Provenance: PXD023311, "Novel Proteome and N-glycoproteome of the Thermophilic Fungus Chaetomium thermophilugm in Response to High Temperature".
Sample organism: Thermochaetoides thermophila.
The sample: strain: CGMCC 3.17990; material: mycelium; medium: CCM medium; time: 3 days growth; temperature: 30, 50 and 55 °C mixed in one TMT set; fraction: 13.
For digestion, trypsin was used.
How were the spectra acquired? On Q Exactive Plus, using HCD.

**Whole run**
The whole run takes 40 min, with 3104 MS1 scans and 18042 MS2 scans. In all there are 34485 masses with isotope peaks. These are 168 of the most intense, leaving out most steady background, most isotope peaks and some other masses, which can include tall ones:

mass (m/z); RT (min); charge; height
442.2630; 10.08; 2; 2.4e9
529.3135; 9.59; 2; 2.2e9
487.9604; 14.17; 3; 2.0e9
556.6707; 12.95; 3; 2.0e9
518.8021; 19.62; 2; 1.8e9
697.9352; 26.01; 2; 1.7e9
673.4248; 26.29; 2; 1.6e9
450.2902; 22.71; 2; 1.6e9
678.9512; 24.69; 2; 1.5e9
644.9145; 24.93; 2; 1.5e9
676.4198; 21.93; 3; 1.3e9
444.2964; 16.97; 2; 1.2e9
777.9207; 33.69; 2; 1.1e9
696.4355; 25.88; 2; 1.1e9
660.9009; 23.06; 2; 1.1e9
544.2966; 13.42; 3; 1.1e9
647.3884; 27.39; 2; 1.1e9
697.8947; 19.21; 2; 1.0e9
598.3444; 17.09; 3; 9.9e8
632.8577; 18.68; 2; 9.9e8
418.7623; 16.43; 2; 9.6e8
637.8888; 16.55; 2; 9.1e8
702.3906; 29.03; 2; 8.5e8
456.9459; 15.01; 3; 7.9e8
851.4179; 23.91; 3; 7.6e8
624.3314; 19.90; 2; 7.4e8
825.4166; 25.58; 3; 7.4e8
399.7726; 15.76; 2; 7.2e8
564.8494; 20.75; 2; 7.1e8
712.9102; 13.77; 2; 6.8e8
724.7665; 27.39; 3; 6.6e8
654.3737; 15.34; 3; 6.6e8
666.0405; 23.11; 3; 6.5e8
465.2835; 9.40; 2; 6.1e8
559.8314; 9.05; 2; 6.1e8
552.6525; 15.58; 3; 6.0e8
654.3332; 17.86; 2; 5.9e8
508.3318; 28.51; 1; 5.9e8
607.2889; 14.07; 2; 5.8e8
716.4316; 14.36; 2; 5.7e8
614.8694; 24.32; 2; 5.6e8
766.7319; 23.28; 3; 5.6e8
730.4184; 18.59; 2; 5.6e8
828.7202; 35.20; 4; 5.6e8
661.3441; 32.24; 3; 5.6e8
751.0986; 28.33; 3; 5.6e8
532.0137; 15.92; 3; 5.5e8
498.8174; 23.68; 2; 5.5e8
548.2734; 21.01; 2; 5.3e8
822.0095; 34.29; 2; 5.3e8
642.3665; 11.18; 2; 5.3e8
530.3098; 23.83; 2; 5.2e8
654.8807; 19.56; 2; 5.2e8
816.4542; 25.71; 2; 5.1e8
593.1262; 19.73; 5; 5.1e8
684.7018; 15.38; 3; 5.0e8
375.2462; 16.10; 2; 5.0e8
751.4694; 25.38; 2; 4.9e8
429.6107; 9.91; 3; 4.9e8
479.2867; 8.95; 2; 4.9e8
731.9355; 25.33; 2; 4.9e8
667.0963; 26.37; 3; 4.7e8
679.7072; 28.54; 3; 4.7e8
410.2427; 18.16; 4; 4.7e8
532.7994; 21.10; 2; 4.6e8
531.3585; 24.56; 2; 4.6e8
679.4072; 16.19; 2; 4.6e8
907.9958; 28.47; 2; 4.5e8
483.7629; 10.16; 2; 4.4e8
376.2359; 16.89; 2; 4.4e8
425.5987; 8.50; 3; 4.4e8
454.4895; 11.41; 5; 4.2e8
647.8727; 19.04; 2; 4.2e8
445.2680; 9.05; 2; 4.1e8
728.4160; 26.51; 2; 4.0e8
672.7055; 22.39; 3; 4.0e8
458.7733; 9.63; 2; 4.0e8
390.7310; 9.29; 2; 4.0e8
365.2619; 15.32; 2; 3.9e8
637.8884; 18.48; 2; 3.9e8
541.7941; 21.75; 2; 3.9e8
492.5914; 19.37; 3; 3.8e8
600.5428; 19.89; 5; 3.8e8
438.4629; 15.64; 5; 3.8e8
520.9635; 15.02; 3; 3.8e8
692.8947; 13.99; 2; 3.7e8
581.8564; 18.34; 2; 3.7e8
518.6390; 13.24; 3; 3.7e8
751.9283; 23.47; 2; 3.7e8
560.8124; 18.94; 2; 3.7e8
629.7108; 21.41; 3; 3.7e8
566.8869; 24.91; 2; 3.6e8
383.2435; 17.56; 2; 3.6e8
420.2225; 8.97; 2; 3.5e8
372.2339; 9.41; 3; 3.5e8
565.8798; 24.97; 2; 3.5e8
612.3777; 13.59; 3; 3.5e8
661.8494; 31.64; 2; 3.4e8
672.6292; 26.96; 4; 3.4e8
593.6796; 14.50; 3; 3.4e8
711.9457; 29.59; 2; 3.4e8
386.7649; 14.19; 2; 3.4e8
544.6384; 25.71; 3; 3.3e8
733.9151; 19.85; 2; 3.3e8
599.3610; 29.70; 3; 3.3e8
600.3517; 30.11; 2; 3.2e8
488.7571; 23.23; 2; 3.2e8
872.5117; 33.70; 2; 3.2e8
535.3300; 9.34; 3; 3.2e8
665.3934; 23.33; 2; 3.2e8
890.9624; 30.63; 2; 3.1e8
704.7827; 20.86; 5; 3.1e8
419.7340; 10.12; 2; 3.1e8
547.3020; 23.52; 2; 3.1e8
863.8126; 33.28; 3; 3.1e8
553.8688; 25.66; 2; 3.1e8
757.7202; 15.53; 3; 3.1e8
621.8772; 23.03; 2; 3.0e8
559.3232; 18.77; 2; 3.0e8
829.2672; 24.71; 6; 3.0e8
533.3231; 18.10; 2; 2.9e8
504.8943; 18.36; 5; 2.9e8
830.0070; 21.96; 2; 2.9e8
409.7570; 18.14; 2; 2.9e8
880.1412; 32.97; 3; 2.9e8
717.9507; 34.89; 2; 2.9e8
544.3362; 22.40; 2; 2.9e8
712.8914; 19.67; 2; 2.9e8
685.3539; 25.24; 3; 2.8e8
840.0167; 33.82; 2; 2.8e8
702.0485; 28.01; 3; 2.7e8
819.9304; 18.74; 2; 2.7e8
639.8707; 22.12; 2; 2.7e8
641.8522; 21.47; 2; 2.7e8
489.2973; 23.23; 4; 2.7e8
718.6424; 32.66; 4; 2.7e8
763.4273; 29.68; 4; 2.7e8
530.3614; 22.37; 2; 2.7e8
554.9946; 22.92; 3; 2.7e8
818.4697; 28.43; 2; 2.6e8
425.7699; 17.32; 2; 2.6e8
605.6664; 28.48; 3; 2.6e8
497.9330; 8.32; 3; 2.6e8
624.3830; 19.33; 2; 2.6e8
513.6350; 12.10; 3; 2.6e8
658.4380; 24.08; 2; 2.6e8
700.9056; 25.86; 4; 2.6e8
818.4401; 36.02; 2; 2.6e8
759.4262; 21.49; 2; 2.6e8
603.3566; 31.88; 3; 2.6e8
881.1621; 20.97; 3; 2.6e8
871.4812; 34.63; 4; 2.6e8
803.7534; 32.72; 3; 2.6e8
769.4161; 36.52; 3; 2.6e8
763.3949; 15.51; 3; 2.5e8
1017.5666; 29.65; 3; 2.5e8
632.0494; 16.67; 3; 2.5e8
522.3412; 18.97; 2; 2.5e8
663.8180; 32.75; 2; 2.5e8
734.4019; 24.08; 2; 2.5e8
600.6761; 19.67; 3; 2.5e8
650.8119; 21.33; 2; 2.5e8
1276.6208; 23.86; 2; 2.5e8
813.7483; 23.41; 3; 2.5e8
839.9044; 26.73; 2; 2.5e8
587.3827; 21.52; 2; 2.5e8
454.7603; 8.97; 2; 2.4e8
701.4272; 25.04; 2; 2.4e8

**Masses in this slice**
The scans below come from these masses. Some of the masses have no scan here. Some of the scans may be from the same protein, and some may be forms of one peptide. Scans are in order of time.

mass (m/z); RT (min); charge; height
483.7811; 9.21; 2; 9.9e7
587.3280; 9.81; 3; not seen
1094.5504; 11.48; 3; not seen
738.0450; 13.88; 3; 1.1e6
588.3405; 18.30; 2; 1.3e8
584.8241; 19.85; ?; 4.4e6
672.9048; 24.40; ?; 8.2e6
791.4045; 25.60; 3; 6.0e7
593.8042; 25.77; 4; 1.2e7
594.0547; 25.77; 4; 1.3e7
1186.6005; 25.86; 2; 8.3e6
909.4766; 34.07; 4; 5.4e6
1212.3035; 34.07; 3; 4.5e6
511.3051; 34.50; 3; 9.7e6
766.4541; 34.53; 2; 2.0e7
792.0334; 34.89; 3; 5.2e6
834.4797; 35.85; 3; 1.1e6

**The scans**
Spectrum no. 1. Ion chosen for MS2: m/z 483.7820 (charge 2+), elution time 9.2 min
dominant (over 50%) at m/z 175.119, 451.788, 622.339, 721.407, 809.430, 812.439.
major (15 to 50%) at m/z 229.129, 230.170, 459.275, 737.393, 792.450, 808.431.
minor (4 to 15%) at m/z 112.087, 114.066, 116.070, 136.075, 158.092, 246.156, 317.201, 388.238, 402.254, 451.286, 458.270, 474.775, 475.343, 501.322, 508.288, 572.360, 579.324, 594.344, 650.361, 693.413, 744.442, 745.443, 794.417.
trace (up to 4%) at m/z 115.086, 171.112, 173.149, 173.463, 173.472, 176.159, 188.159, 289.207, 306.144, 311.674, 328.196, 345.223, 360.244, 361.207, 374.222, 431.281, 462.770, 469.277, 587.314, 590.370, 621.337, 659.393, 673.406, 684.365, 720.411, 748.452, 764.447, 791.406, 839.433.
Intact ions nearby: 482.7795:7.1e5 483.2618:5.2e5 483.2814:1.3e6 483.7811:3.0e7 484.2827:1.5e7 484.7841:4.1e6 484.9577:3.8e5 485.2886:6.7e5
Rank 1: (+229.16)-SAAYVAR [confident, 99%]
From: S-adenosylmethionine synthase (CTHT_0009260, G0S098, Chaetomium thermophilum)
Peak annotations:
622.339: b4
175.119: y1
721.407: b5
459.275: b3
230.170: tag ion
792.450: b6
229.129: y2-NH3
650.361: y6
158.092: y1-NH3
136.075: imm Y
594.344: a4
317.201: b1
474.775: precursor-H2O 2+
388.238: b2
693.413: a5
579.324: y5
112.087: imm R-NH3
508.288: y4
246.156: y2
431.281: a3
289.207: a1
328.196: y3-NH3
764.447: a6
345.223: y3
360.244: a2
171.112: internal VA
306.144: internal AAY

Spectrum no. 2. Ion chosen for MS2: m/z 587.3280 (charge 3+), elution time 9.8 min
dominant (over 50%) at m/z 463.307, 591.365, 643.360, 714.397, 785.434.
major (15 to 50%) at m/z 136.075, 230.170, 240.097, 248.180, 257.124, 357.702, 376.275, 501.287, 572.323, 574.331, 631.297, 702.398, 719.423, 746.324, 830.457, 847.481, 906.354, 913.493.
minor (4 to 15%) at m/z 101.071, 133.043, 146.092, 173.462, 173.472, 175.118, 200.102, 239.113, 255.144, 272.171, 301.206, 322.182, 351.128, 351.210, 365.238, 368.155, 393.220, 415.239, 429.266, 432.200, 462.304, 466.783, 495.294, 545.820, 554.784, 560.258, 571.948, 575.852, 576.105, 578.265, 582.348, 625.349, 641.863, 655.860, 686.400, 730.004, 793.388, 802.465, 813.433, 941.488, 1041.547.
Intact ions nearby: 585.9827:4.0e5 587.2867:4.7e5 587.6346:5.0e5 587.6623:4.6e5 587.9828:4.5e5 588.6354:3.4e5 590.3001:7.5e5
Rank 1: (+229.16)-AAEAAAAQQQQSK(+229.16) [confident, 99%]
From: mRNA 3'-end-processing protein RNA14 (CTHT_0016880, G0S2D8, Chaetomium thermophilum)
Peak annotations:
714.397: b6
643.360: b5
463.307: y2
785.434: b7
591.365: y3
719.423: y4
376.275: y1
572.323: b4
913.493: b8
230.170: tag ion
702.398: y4-NH3
847.481: y5
830.457: y5-NH3
257.124: internal QQ
501.287: b3
415.239: y5-H2O 2+
101.071: imm Q
351.210: y4-H2O 2+
200.102: internal AQ
686.400: a6
625.349: b5-H2O
301.206: b1
1041.547: b9

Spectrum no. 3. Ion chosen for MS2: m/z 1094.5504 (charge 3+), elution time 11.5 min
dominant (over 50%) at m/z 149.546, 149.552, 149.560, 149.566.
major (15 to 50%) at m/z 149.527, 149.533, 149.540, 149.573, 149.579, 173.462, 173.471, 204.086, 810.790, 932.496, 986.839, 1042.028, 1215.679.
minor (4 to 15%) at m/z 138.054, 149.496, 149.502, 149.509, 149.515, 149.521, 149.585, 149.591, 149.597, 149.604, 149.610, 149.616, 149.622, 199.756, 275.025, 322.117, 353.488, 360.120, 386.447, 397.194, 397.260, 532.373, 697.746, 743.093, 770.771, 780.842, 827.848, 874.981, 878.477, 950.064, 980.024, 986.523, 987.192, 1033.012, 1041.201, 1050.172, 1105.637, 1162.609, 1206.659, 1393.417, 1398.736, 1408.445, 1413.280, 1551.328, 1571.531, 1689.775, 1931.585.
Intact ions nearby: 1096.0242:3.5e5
Rank 1: unidentified

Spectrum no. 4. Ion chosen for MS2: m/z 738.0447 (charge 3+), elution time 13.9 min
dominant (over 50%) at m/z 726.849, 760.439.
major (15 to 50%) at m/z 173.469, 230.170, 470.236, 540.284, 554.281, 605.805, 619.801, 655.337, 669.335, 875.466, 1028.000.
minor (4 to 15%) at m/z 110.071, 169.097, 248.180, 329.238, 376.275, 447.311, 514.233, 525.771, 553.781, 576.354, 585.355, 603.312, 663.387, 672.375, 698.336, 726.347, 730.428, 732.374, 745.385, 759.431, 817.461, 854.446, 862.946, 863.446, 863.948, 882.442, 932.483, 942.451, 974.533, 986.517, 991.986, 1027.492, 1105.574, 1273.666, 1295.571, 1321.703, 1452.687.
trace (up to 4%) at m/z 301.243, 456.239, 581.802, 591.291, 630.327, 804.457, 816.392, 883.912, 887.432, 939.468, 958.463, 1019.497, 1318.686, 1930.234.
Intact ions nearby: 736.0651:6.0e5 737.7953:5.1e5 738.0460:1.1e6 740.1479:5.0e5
Rank 1: (+229.16)-VGAQC(+57.02)H(+57.02)PAMVDPSEAK(+229.16) [fairly confident, 90%]
From: Dienelactone hydrolase domain-containing protein (CTHT_0013300, G0S1E4, Chaetomium thermophilum)
Peak annotations:
726.849: b11 2+
760.439: y5
619.801: b9 2+
554.281: b8 2+
230.170: tag ion
875.466: y6
470.236: b6 2+
669.335: b10 2+
376.275: y1
974.533: y7
447.311: y2
1452.687: b11
942.451: y15 2+
663.387: y4
745.385: b5
576.354: y3
732.374: precursor-NH3 3+
585.355: b4
110.071: imm H
169.097: internal PA
1273.666: y10
329.238: b1
1105.574: y8
514.233: internal PAMVD
301.243: a1
1019.497: b7-NH3
939.468: b6

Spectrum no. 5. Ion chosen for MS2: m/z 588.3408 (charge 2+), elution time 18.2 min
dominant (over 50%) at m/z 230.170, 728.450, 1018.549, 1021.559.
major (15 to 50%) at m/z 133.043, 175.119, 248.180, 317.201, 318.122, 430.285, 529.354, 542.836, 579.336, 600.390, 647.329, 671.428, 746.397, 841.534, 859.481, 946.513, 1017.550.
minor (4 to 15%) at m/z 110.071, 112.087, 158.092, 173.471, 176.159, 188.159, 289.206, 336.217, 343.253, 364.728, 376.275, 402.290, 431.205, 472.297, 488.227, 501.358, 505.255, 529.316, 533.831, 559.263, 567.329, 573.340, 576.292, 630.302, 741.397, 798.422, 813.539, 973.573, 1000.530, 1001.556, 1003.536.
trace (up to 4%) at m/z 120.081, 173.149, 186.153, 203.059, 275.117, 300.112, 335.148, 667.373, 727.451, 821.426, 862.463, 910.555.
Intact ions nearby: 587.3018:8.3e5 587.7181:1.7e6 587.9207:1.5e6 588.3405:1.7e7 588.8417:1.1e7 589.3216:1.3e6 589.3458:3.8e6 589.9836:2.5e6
Rank 1: (+229.16)-SLVAAGLC(+57.02)R [confident, 99%]
From: S-adenosylmethionine synthase (CTHT_0009260, G0S098, Chaetomium thermophilum)
Peak annotations:
728.450: b6
230.170: tag ion
175.119: y1
600.390: b4
318.122: y2-NH3
841.534: b7
529.354: b3
647.329: y6
746.397: y7
430.285: b2
317.201: b1
671.428: b5
859.481: y8
579.336: precursor-H2O 2+
133.043: imm C(cam)
576.292: y5
1001.556: b8
813.539: a7
402.290: a2
289.206: a1
505.255: y4
158.092: y1-NH3
501.358: a3
488.227: y4-NH3
559.263: y5-NH3
112.087: imm R-NH3
431.205: y3-NH3
630.302: y6-NH3
973.573: a8
335.148: y2

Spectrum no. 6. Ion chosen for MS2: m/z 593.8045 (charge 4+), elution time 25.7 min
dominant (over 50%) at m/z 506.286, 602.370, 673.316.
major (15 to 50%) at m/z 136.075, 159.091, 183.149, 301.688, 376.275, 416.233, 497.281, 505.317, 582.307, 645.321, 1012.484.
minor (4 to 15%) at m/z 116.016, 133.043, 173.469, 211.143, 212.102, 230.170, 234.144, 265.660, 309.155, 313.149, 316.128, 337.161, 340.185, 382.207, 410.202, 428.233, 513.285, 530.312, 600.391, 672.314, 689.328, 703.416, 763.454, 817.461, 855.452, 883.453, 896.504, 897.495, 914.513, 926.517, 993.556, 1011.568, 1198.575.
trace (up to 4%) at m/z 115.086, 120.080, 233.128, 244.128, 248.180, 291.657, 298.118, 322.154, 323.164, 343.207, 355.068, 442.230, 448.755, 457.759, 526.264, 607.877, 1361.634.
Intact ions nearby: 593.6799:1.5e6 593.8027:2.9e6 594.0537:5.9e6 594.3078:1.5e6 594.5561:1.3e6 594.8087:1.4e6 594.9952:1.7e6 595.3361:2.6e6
Rank 1: (+229.16)-GEPC(+57.02)PIEWYPPNTPEK(+229.16) [confident, 99%]
From: Dienelactone hydrolase domain-containing protein (CTHT_0013300, G0S1E4, Chaetomium thermophilum)
Peak annotations:
673.316: b4
602.370: y3
506.286: y7 2+
416.233: b2
497.281: y7-H2O 2+
183.149: internal PI-CO
301.688: y3 2+
376.275: y1
645.321: a4
136.075: imm Y
505.317: y2
159.091: imm W
340.185: internal PIE
309.155: internal PPN
914.513: y6
1011.568: y7
513.285: b3
410.202: internal PPNT
883.453: b6
703.416: y4
230.170: tag ion
896.504: y6-H2O
993.556: y7-H2O
1198.575: b8
212.102: internal PN
817.461: y5
211.143: internal PI
133.043: imm C(cam)
316.128: internal EW
689.328: internal PIEWY
313.149: internal PNT
855.452: a6
526.264: internal PIEW
343.207: y4-H2O 2+
457.759: y6 2+
298.118: internal EW-H2O
448.755: y6-H2O 2+
1361.634: b9

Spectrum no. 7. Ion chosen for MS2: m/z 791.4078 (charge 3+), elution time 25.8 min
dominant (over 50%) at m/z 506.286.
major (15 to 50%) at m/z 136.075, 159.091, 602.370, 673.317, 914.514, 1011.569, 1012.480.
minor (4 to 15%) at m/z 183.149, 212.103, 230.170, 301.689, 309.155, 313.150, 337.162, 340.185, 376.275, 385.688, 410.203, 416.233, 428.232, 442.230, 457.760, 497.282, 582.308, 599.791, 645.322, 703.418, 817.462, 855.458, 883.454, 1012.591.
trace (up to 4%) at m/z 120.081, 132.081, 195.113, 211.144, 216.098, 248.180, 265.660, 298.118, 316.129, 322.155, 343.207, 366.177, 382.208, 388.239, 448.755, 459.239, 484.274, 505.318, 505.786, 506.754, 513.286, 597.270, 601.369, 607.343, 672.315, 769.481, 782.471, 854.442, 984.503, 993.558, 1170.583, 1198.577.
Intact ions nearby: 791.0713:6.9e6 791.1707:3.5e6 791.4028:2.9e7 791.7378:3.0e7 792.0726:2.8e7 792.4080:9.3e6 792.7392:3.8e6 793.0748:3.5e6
The same neutral mass as scan 6, in a different charge state and at about the same time. The peaks in common include scan 6's y3, y3 2+, y4, y5, y6, y6 2+, y7 and y7 2+.
Rank 1: (+229.16)-GEPC(+57.02)PIEWYPPNTPEK(+229.16) [fairly confident, 90%]
From: Dienelactone hydrolase domain-containing protein (CTHT_0013300, G0S1E4, Chaetomium thermophilum)
Peak annotations:
506.286: y7 2+
602.370: y3
673.317: b4
159.091: imm W
1011.569: y7
914.514: y6
136.075: imm Y
416.233: b2
340.185: internal PIE
183.149: internal PI-CO
376.275: y1
703.418: y4
883.454: b6
457.760: y6 2+
230.170: tag ion
410.203: internal PPNT
497.282: y7-H2O 2+
817.462: y5
212.103: internal PN
855.458: a6
645.322: a4
313.150: internal PNT
301.689: y3 2+
309.155: internal PPN
448.755: y6-H2O 2+
505.318: y2
211.144: internal PI
1198.577: b8
343.207: y4-H2O 2+
513.286: b3
993.558: y7-H2O
298.118: internal EW-H2O
388.239: a2
597.270: internal PC(+57.02)PIE
1170.583: a8
216.098: internal NT
316.129: internal EW
195.113: internal PP

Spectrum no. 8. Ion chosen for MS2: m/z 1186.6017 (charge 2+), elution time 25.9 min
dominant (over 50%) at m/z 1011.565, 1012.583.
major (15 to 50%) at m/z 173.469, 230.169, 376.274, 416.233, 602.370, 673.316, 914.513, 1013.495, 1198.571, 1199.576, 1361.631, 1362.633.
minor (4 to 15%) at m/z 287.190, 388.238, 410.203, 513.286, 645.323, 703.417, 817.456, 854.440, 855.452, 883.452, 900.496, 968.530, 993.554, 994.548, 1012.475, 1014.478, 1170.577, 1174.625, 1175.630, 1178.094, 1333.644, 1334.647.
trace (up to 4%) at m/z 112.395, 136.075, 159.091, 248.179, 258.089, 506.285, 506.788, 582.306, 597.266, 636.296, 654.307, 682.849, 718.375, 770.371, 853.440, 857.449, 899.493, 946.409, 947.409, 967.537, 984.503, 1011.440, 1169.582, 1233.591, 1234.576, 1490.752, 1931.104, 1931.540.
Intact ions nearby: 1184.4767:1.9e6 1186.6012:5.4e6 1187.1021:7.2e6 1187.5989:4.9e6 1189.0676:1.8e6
The same neutral mass as scan 6, at another charge and at about the same time. Shared peaks include that scan's b8, b9, y1, y3, y4, y5, y6 and y7.
Rank 1: (+229.16)-GEPC(+57.02)PIEWYPPNTPEK(+229.16) [confident, 99%]
From: Dienelactone hydrolase domain-containing protein (CTHT_0013300, G0S1E4, Chaetomium thermophilum)
Peak annotations:
1011.565: y7
602.370: y3
416.233: b2
1362.633: b9 13C
230.169: tag ion
1199.576: b8 13C
673.316: b4
1198.571: b8
1361.631: b9
914.513: y6
376.274: y1
645.323: a4
388.238: a2
994.548: y7-NH3
1170.577: a8
855.452: a6
703.417: y4
883.452: b6
1334.647: a9 13C
1175.630: y8 13C
1174.625: y8
817.456: y5
1178.094: precursor-NH3 2+
287.190: b1
1333.644: a9
410.203: internal PPNT
993.554: y7-H2O
513.286: b3
258.089: internal PC(+57.02)
159.091: imm W
770.371: b5
636.296: internal PPNTPE
597.266: internal PC(+57.02)PIE
136.075: imm Y

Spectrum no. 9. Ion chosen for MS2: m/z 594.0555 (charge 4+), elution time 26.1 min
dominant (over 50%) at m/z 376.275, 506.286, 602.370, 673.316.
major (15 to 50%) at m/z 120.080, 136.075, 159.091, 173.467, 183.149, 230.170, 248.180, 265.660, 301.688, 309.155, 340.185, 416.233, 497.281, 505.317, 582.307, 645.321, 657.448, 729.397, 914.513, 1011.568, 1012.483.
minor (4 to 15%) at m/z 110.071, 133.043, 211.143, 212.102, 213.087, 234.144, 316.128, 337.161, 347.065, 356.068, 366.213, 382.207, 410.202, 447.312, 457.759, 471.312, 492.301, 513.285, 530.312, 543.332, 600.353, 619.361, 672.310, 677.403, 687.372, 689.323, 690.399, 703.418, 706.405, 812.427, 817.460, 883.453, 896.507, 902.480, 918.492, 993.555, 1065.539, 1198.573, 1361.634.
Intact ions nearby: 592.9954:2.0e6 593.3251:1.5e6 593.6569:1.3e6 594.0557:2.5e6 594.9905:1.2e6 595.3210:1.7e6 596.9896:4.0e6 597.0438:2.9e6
Rank 1: (+229.16)-GEPC(+57.02)PIEWYPPNTPEK(+229.16) at M+1 [confident, 99%]
From: Dienelactone hydrolase domain-containing protein (CTHT_0013300, G0S1E4, Chaetomium thermophilum)
Peak annotations:
673.316: b4
602.370: y3
506.286: y7 2+
376.275: y1
416.233: b2
183.149: internal PI-CO
497.281: y7-H2O 2+
301.688: y3 2+
505.317: y2
645.321: a4
136.075: imm Y
159.091: imm W
230.170: tag ion
914.513: y6
340.185: internal PIE
1011.568: y7
309.155: internal PPN
410.202: internal PPNT
513.285: b3
703.418: y4
883.453: b6
1361.634: b9
211.143: internal PI
993.555: y7-H2O
817.460: y5
316.128: internal EW
133.043: imm C(cam)
1198.573: b8
212.102: internal PN
896.507: y6-H2O
689.323: internal PIEWY
457.759: y6 2+

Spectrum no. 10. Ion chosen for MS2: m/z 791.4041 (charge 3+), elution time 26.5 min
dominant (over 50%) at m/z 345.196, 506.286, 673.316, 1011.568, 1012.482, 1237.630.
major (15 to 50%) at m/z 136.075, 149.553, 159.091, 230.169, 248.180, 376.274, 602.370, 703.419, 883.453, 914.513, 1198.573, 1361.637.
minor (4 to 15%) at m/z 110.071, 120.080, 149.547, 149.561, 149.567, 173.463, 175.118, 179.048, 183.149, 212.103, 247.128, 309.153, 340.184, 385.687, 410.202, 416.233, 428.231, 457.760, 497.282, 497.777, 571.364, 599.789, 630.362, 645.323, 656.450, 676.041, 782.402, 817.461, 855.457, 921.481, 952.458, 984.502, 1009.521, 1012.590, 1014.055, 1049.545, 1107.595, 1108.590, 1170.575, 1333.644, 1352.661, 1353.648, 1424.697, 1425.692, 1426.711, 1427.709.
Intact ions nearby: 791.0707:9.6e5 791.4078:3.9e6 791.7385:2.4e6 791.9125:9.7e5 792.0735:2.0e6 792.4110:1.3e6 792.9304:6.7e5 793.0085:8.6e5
Same neutral mass as scan 6, in a different charge state. Recurring here: that scan's y1, y3, y4, y5, y6, y6 2+, y7 and y7 2+.
Rank 1: (+229.16)-GEPC(+57.02)PIEWYPPNTPEK(+229.16) [confident, 99%]
From: Dienelactone hydrolase domain-containing protein (CTHT_0013300, G0S1E4, Chaetomium thermophilum)
Peak annotations:
506.286: y7 2+
1011.568: y7
673.316: b4
602.370: y3
159.091: imm W
914.513: y6
230.169: tag ion
1198.573: b8
136.075: imm Y
376.274: y1
883.453: b6
1361.637: b9
703.419: y4
340.184: internal PIE
817.461: y5
416.233: b2
855.457: a6
1170.575: a8
1333.644: a9
497.282: y7-H2O 2+
410.202: internal PPNT
212.103: internal PN
497.777: y7-NH3 2+
457.760: y6 2+
645.323: a4
309.153: internal PPN

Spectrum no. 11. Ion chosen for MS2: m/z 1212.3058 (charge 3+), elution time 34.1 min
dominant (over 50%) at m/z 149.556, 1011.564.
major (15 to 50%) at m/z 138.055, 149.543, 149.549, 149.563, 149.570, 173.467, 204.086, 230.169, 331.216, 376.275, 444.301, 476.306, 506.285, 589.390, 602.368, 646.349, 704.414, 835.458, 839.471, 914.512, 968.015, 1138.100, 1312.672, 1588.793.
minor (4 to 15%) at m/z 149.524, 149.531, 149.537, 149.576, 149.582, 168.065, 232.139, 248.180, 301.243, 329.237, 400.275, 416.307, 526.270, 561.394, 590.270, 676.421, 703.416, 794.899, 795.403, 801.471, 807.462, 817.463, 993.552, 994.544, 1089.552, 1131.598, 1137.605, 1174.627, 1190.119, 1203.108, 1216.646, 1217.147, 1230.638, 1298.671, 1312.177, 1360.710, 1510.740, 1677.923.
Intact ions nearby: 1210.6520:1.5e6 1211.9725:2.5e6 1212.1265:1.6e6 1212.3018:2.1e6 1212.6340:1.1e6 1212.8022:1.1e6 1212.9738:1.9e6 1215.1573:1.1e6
Rank 1: (+229.16)-VFIPDWFK(+229.16)GEPC(+57.02)PIEWYPPNTPEK(+229.16) at M+1 [confident, 99%]
From: Dienelactone hydrolase domain-containing protein (CTHT_0013300, G0S1E4, Chaetomium thermophilum)
Peak annotations:
1011.564: y7
589.390: b3
230.169: tag ion
602.368: y3
1138.100: b15 2+ 13C
914.512: y6
476.306: b2
506.285: y7 2+
704.414: y4 13C
1312.672: b17 2+ 13C
839.471: b10 2+
968.015: b12 2+
376.275: y1
1137.605: b15 2+
801.471: b5
329.237: b1
1230.638: b16 2+
1312.177: b17 2+
1174.627: y8
703.416: y4
994.544: y7-NH3
1360.710: y9
301.243: a1
1677.923: b10
817.463: y5
993.552: y7-H2O
561.394: a3

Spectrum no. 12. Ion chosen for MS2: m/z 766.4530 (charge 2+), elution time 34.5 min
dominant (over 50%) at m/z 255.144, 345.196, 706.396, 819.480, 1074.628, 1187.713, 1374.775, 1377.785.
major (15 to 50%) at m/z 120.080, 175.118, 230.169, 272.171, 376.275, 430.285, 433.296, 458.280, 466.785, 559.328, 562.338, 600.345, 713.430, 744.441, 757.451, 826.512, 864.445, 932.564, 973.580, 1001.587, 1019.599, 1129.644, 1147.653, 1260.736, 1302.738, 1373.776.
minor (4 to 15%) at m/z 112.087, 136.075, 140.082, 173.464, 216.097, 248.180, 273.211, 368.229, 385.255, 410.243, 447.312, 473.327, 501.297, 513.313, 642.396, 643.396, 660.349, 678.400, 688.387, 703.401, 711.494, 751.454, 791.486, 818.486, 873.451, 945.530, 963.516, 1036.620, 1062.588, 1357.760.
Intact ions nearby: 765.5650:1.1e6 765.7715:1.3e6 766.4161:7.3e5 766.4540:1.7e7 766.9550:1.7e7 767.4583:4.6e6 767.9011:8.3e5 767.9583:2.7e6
Rank 1: (+229.16)-DITFLLSQIPR [confident, 99%]
From: mRNA 3'-end-processing protein RNA14 (CTHT_0016880, G0S2D8, Chaetomium thermophilum)
Peak annotations:
819.480: b5
345.196: b1
1074.628: y9
1187.713: y10
706.396: b4
255.144: y2-NH3
932.564: b6
230.169: tag ion
272.171: y2
458.280: b2
559.328: b3
973.580: y8
757.451: precursor-H2O 2+
1147.653: b8
1129.644: b8-H2O
713.430: y6
826.512: y7
600.345: y5
1019.599: b7
1260.736: b9
430.285: a2
175.118: y1
120.080: imm F
1001.587: b7-H2O
216.097: internal SQ
678.400: a4
385.255: y3
791.486: a5
513.313: y4
368.229: y3-NH3
688.387: b4-H2O
112.087: imm R-NH3

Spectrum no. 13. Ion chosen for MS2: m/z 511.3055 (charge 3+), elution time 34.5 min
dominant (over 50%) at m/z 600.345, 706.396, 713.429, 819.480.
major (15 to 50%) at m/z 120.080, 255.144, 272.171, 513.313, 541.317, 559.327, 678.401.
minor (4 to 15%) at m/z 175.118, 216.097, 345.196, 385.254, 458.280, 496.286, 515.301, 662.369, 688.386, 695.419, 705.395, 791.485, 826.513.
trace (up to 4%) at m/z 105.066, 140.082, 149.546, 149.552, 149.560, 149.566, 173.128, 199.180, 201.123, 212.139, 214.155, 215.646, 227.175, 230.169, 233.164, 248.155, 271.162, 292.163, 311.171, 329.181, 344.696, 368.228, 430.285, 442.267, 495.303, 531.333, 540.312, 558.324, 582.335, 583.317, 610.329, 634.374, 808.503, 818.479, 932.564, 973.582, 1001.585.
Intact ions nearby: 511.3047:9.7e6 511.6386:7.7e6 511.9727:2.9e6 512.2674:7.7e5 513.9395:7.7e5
The same neutral mass as scan 12, at another charge and at about the same time. Shared peaks include that scan's y1, y2, y3, y4, y5, y6, y7 and y8.
Rank 1: (+229.16)-DITFLLSQIPR [confident, 99%]
From: mRNA 3'-end-processing protein RNA14 (CTHT_0016880, G0S2D8, Chaetomium thermophilum)
Peak annotations:
706.396: b4
600.345: y5
713.429: y6
819.480: b5
559.327: b3
120.080: imm F
541.317: b3-H2O
272.171: y2
513.313: y4
678.401: a4
255.144: y2-NH3
688.386: b4-H2O
385.254: y3
458.280: b2
826.513: y7
216.097: internal SQ
345.196: b1
791.485: a5
695.419: y6-H2O
175.118: y1
496.286: y4-NH3
932.564: b6
430.285: a2
329.181: internal LSQ
199.180: internal LL-CO
582.335: y5-H2O
583.317: y5-NH3
973.582: y8
495.303: y4-H2O
311.171: internal LSQ-H2O
201.123: internal LS
368.228: y3-NH3
531.333: a3
808.503: y7-H2O
1001.585: b7-H2O
227.175: internal LL
173.128: internal LS-CO
292.163: y5-NH3 2+
442.267: internal LLSQ
230.169: tag ion

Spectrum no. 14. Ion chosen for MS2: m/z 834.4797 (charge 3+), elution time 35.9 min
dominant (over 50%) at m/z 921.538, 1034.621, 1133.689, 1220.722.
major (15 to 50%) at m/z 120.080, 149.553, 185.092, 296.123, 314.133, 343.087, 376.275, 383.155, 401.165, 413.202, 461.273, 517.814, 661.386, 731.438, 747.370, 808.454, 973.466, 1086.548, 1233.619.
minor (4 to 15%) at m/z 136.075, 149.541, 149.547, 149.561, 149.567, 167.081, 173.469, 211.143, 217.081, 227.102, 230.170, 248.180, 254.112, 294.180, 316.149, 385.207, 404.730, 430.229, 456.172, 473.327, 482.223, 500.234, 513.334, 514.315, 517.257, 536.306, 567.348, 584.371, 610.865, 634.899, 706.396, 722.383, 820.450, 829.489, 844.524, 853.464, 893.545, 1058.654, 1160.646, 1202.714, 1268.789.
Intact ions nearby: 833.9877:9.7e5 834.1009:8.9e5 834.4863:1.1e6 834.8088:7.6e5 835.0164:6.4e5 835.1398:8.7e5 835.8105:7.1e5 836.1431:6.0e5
Rank 1: (+229.16)-ATDETPELFPLTLLFAHK(+229.16) [fairly confident, 90%]
From: S-adenosylmethionine synthase (CTHT_0009260, G0S098, Chaetomium thermophilum)
Peak annotations:
1233.619: b9
731.438: y4
376.275: y1
973.466: b7
120.080: imm F
1086.548: b8
747.370: b5
513.334: y2
844.524: y5
230.170: tag ion
584.371: y3
1268.789: y9
567.348: y3-NH3
634.899: y9 2+
1058.654: y7
829.489: y12 2+

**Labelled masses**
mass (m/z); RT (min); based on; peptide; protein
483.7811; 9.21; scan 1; (+229.16)-SAAYVAR; S-adenosylmethionine synthase (G0S098)
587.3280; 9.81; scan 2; (+229.16)-AAEAAAAQQQQSK(+229.16); mRNA 3'-end-processing protein RNA14 (G0S2D8)
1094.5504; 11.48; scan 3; not assigned; -
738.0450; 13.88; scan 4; (+229.16)-VGAQC(+57.02)H(+57.02)PAMVDPSEAK(+229.16); Dienelactone hydrolase domain-containing protein (G0S1E4)
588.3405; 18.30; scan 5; (+229.16)-SLVAAGLC(+57.02)R; S-adenosylmethionine synthase (G0S098)
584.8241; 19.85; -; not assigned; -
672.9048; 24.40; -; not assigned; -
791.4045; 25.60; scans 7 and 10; (+229.16)-GEPC(+57.02)PIEWYPPNTPEK(+229.16); Dienelactone hydrolase domain-containing protein (G0S1E4)
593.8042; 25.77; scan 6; (+229.16)-GEPC(+57.02)PIEWYPPNTPEK(+229.16); Dienelactone hydrolase domain-containing protein (G0S1E4)
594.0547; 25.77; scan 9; (+229.16)-GEPC(+57.02)PIEWYPPNTPEK(+229.16) at M+1; Dienelactone hydrolase domain-containing protein (G0S1E4)
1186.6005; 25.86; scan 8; (+229.16)-GEPC(+57.02)PIEWYPPNTPEK(+229.16); Dienelactone hydrolase domain-containing protein (G0S1E4)
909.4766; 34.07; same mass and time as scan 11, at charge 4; (+229.16)-VFIPDWFK(+229.16)GEPC(+57.02)PIEWYPPNTPEK(+229.16) at M+1; Dienelactone hydrolase domain-containing protein (G0S1E4)
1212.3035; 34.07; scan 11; (+229.16)-VFIPDWFK(+229.16)GEPC(+57.02)PIEWYPPNTPEK(+229.16) at M+1; Dienelactone hydrolase domain-containing protein (G0S1E4)
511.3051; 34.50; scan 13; (+229.16)-DITFLLSQIPR; mRNA 3'-end-processing protein RNA14 (G0S2D8)
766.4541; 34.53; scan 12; (+229.16)-DITFLLSQIPR; mRNA 3'-end-processing protein RNA14 (G0S2D8)
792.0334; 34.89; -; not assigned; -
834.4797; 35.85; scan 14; (+229.16)-ATDETPELFPLTLLFAHK(+229.16); S-adenosylmethionine synthase (G0S098)

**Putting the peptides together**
- Scans 1, 5 and 14: 3 peptides of S-adenosylmethionine synthase (CTHT_0009260, G0S098, Chaetomium thermophilum). These scans cover residues 145-162, 296-302 and 307-315 of its 399 residues.
- Scans 2, 12 and 13: 2 peptides of mRNA 3'-end-processing protein RNA14 (CTHT_0016880, G0S2D8, Chaetomium thermophilum). These scans cover residues 554-566 and 912-922 of its 1112 residues.
- Scans 4, 6, 7, 8, 9, 10 and 11: 3 peptides of Dienelactone hydrolase domain-containing protein (CTHT_0013300, G0S1E4, Chaetomium thermophilum). These scans cover residues 167-190 and 252-267 of its 347 residues.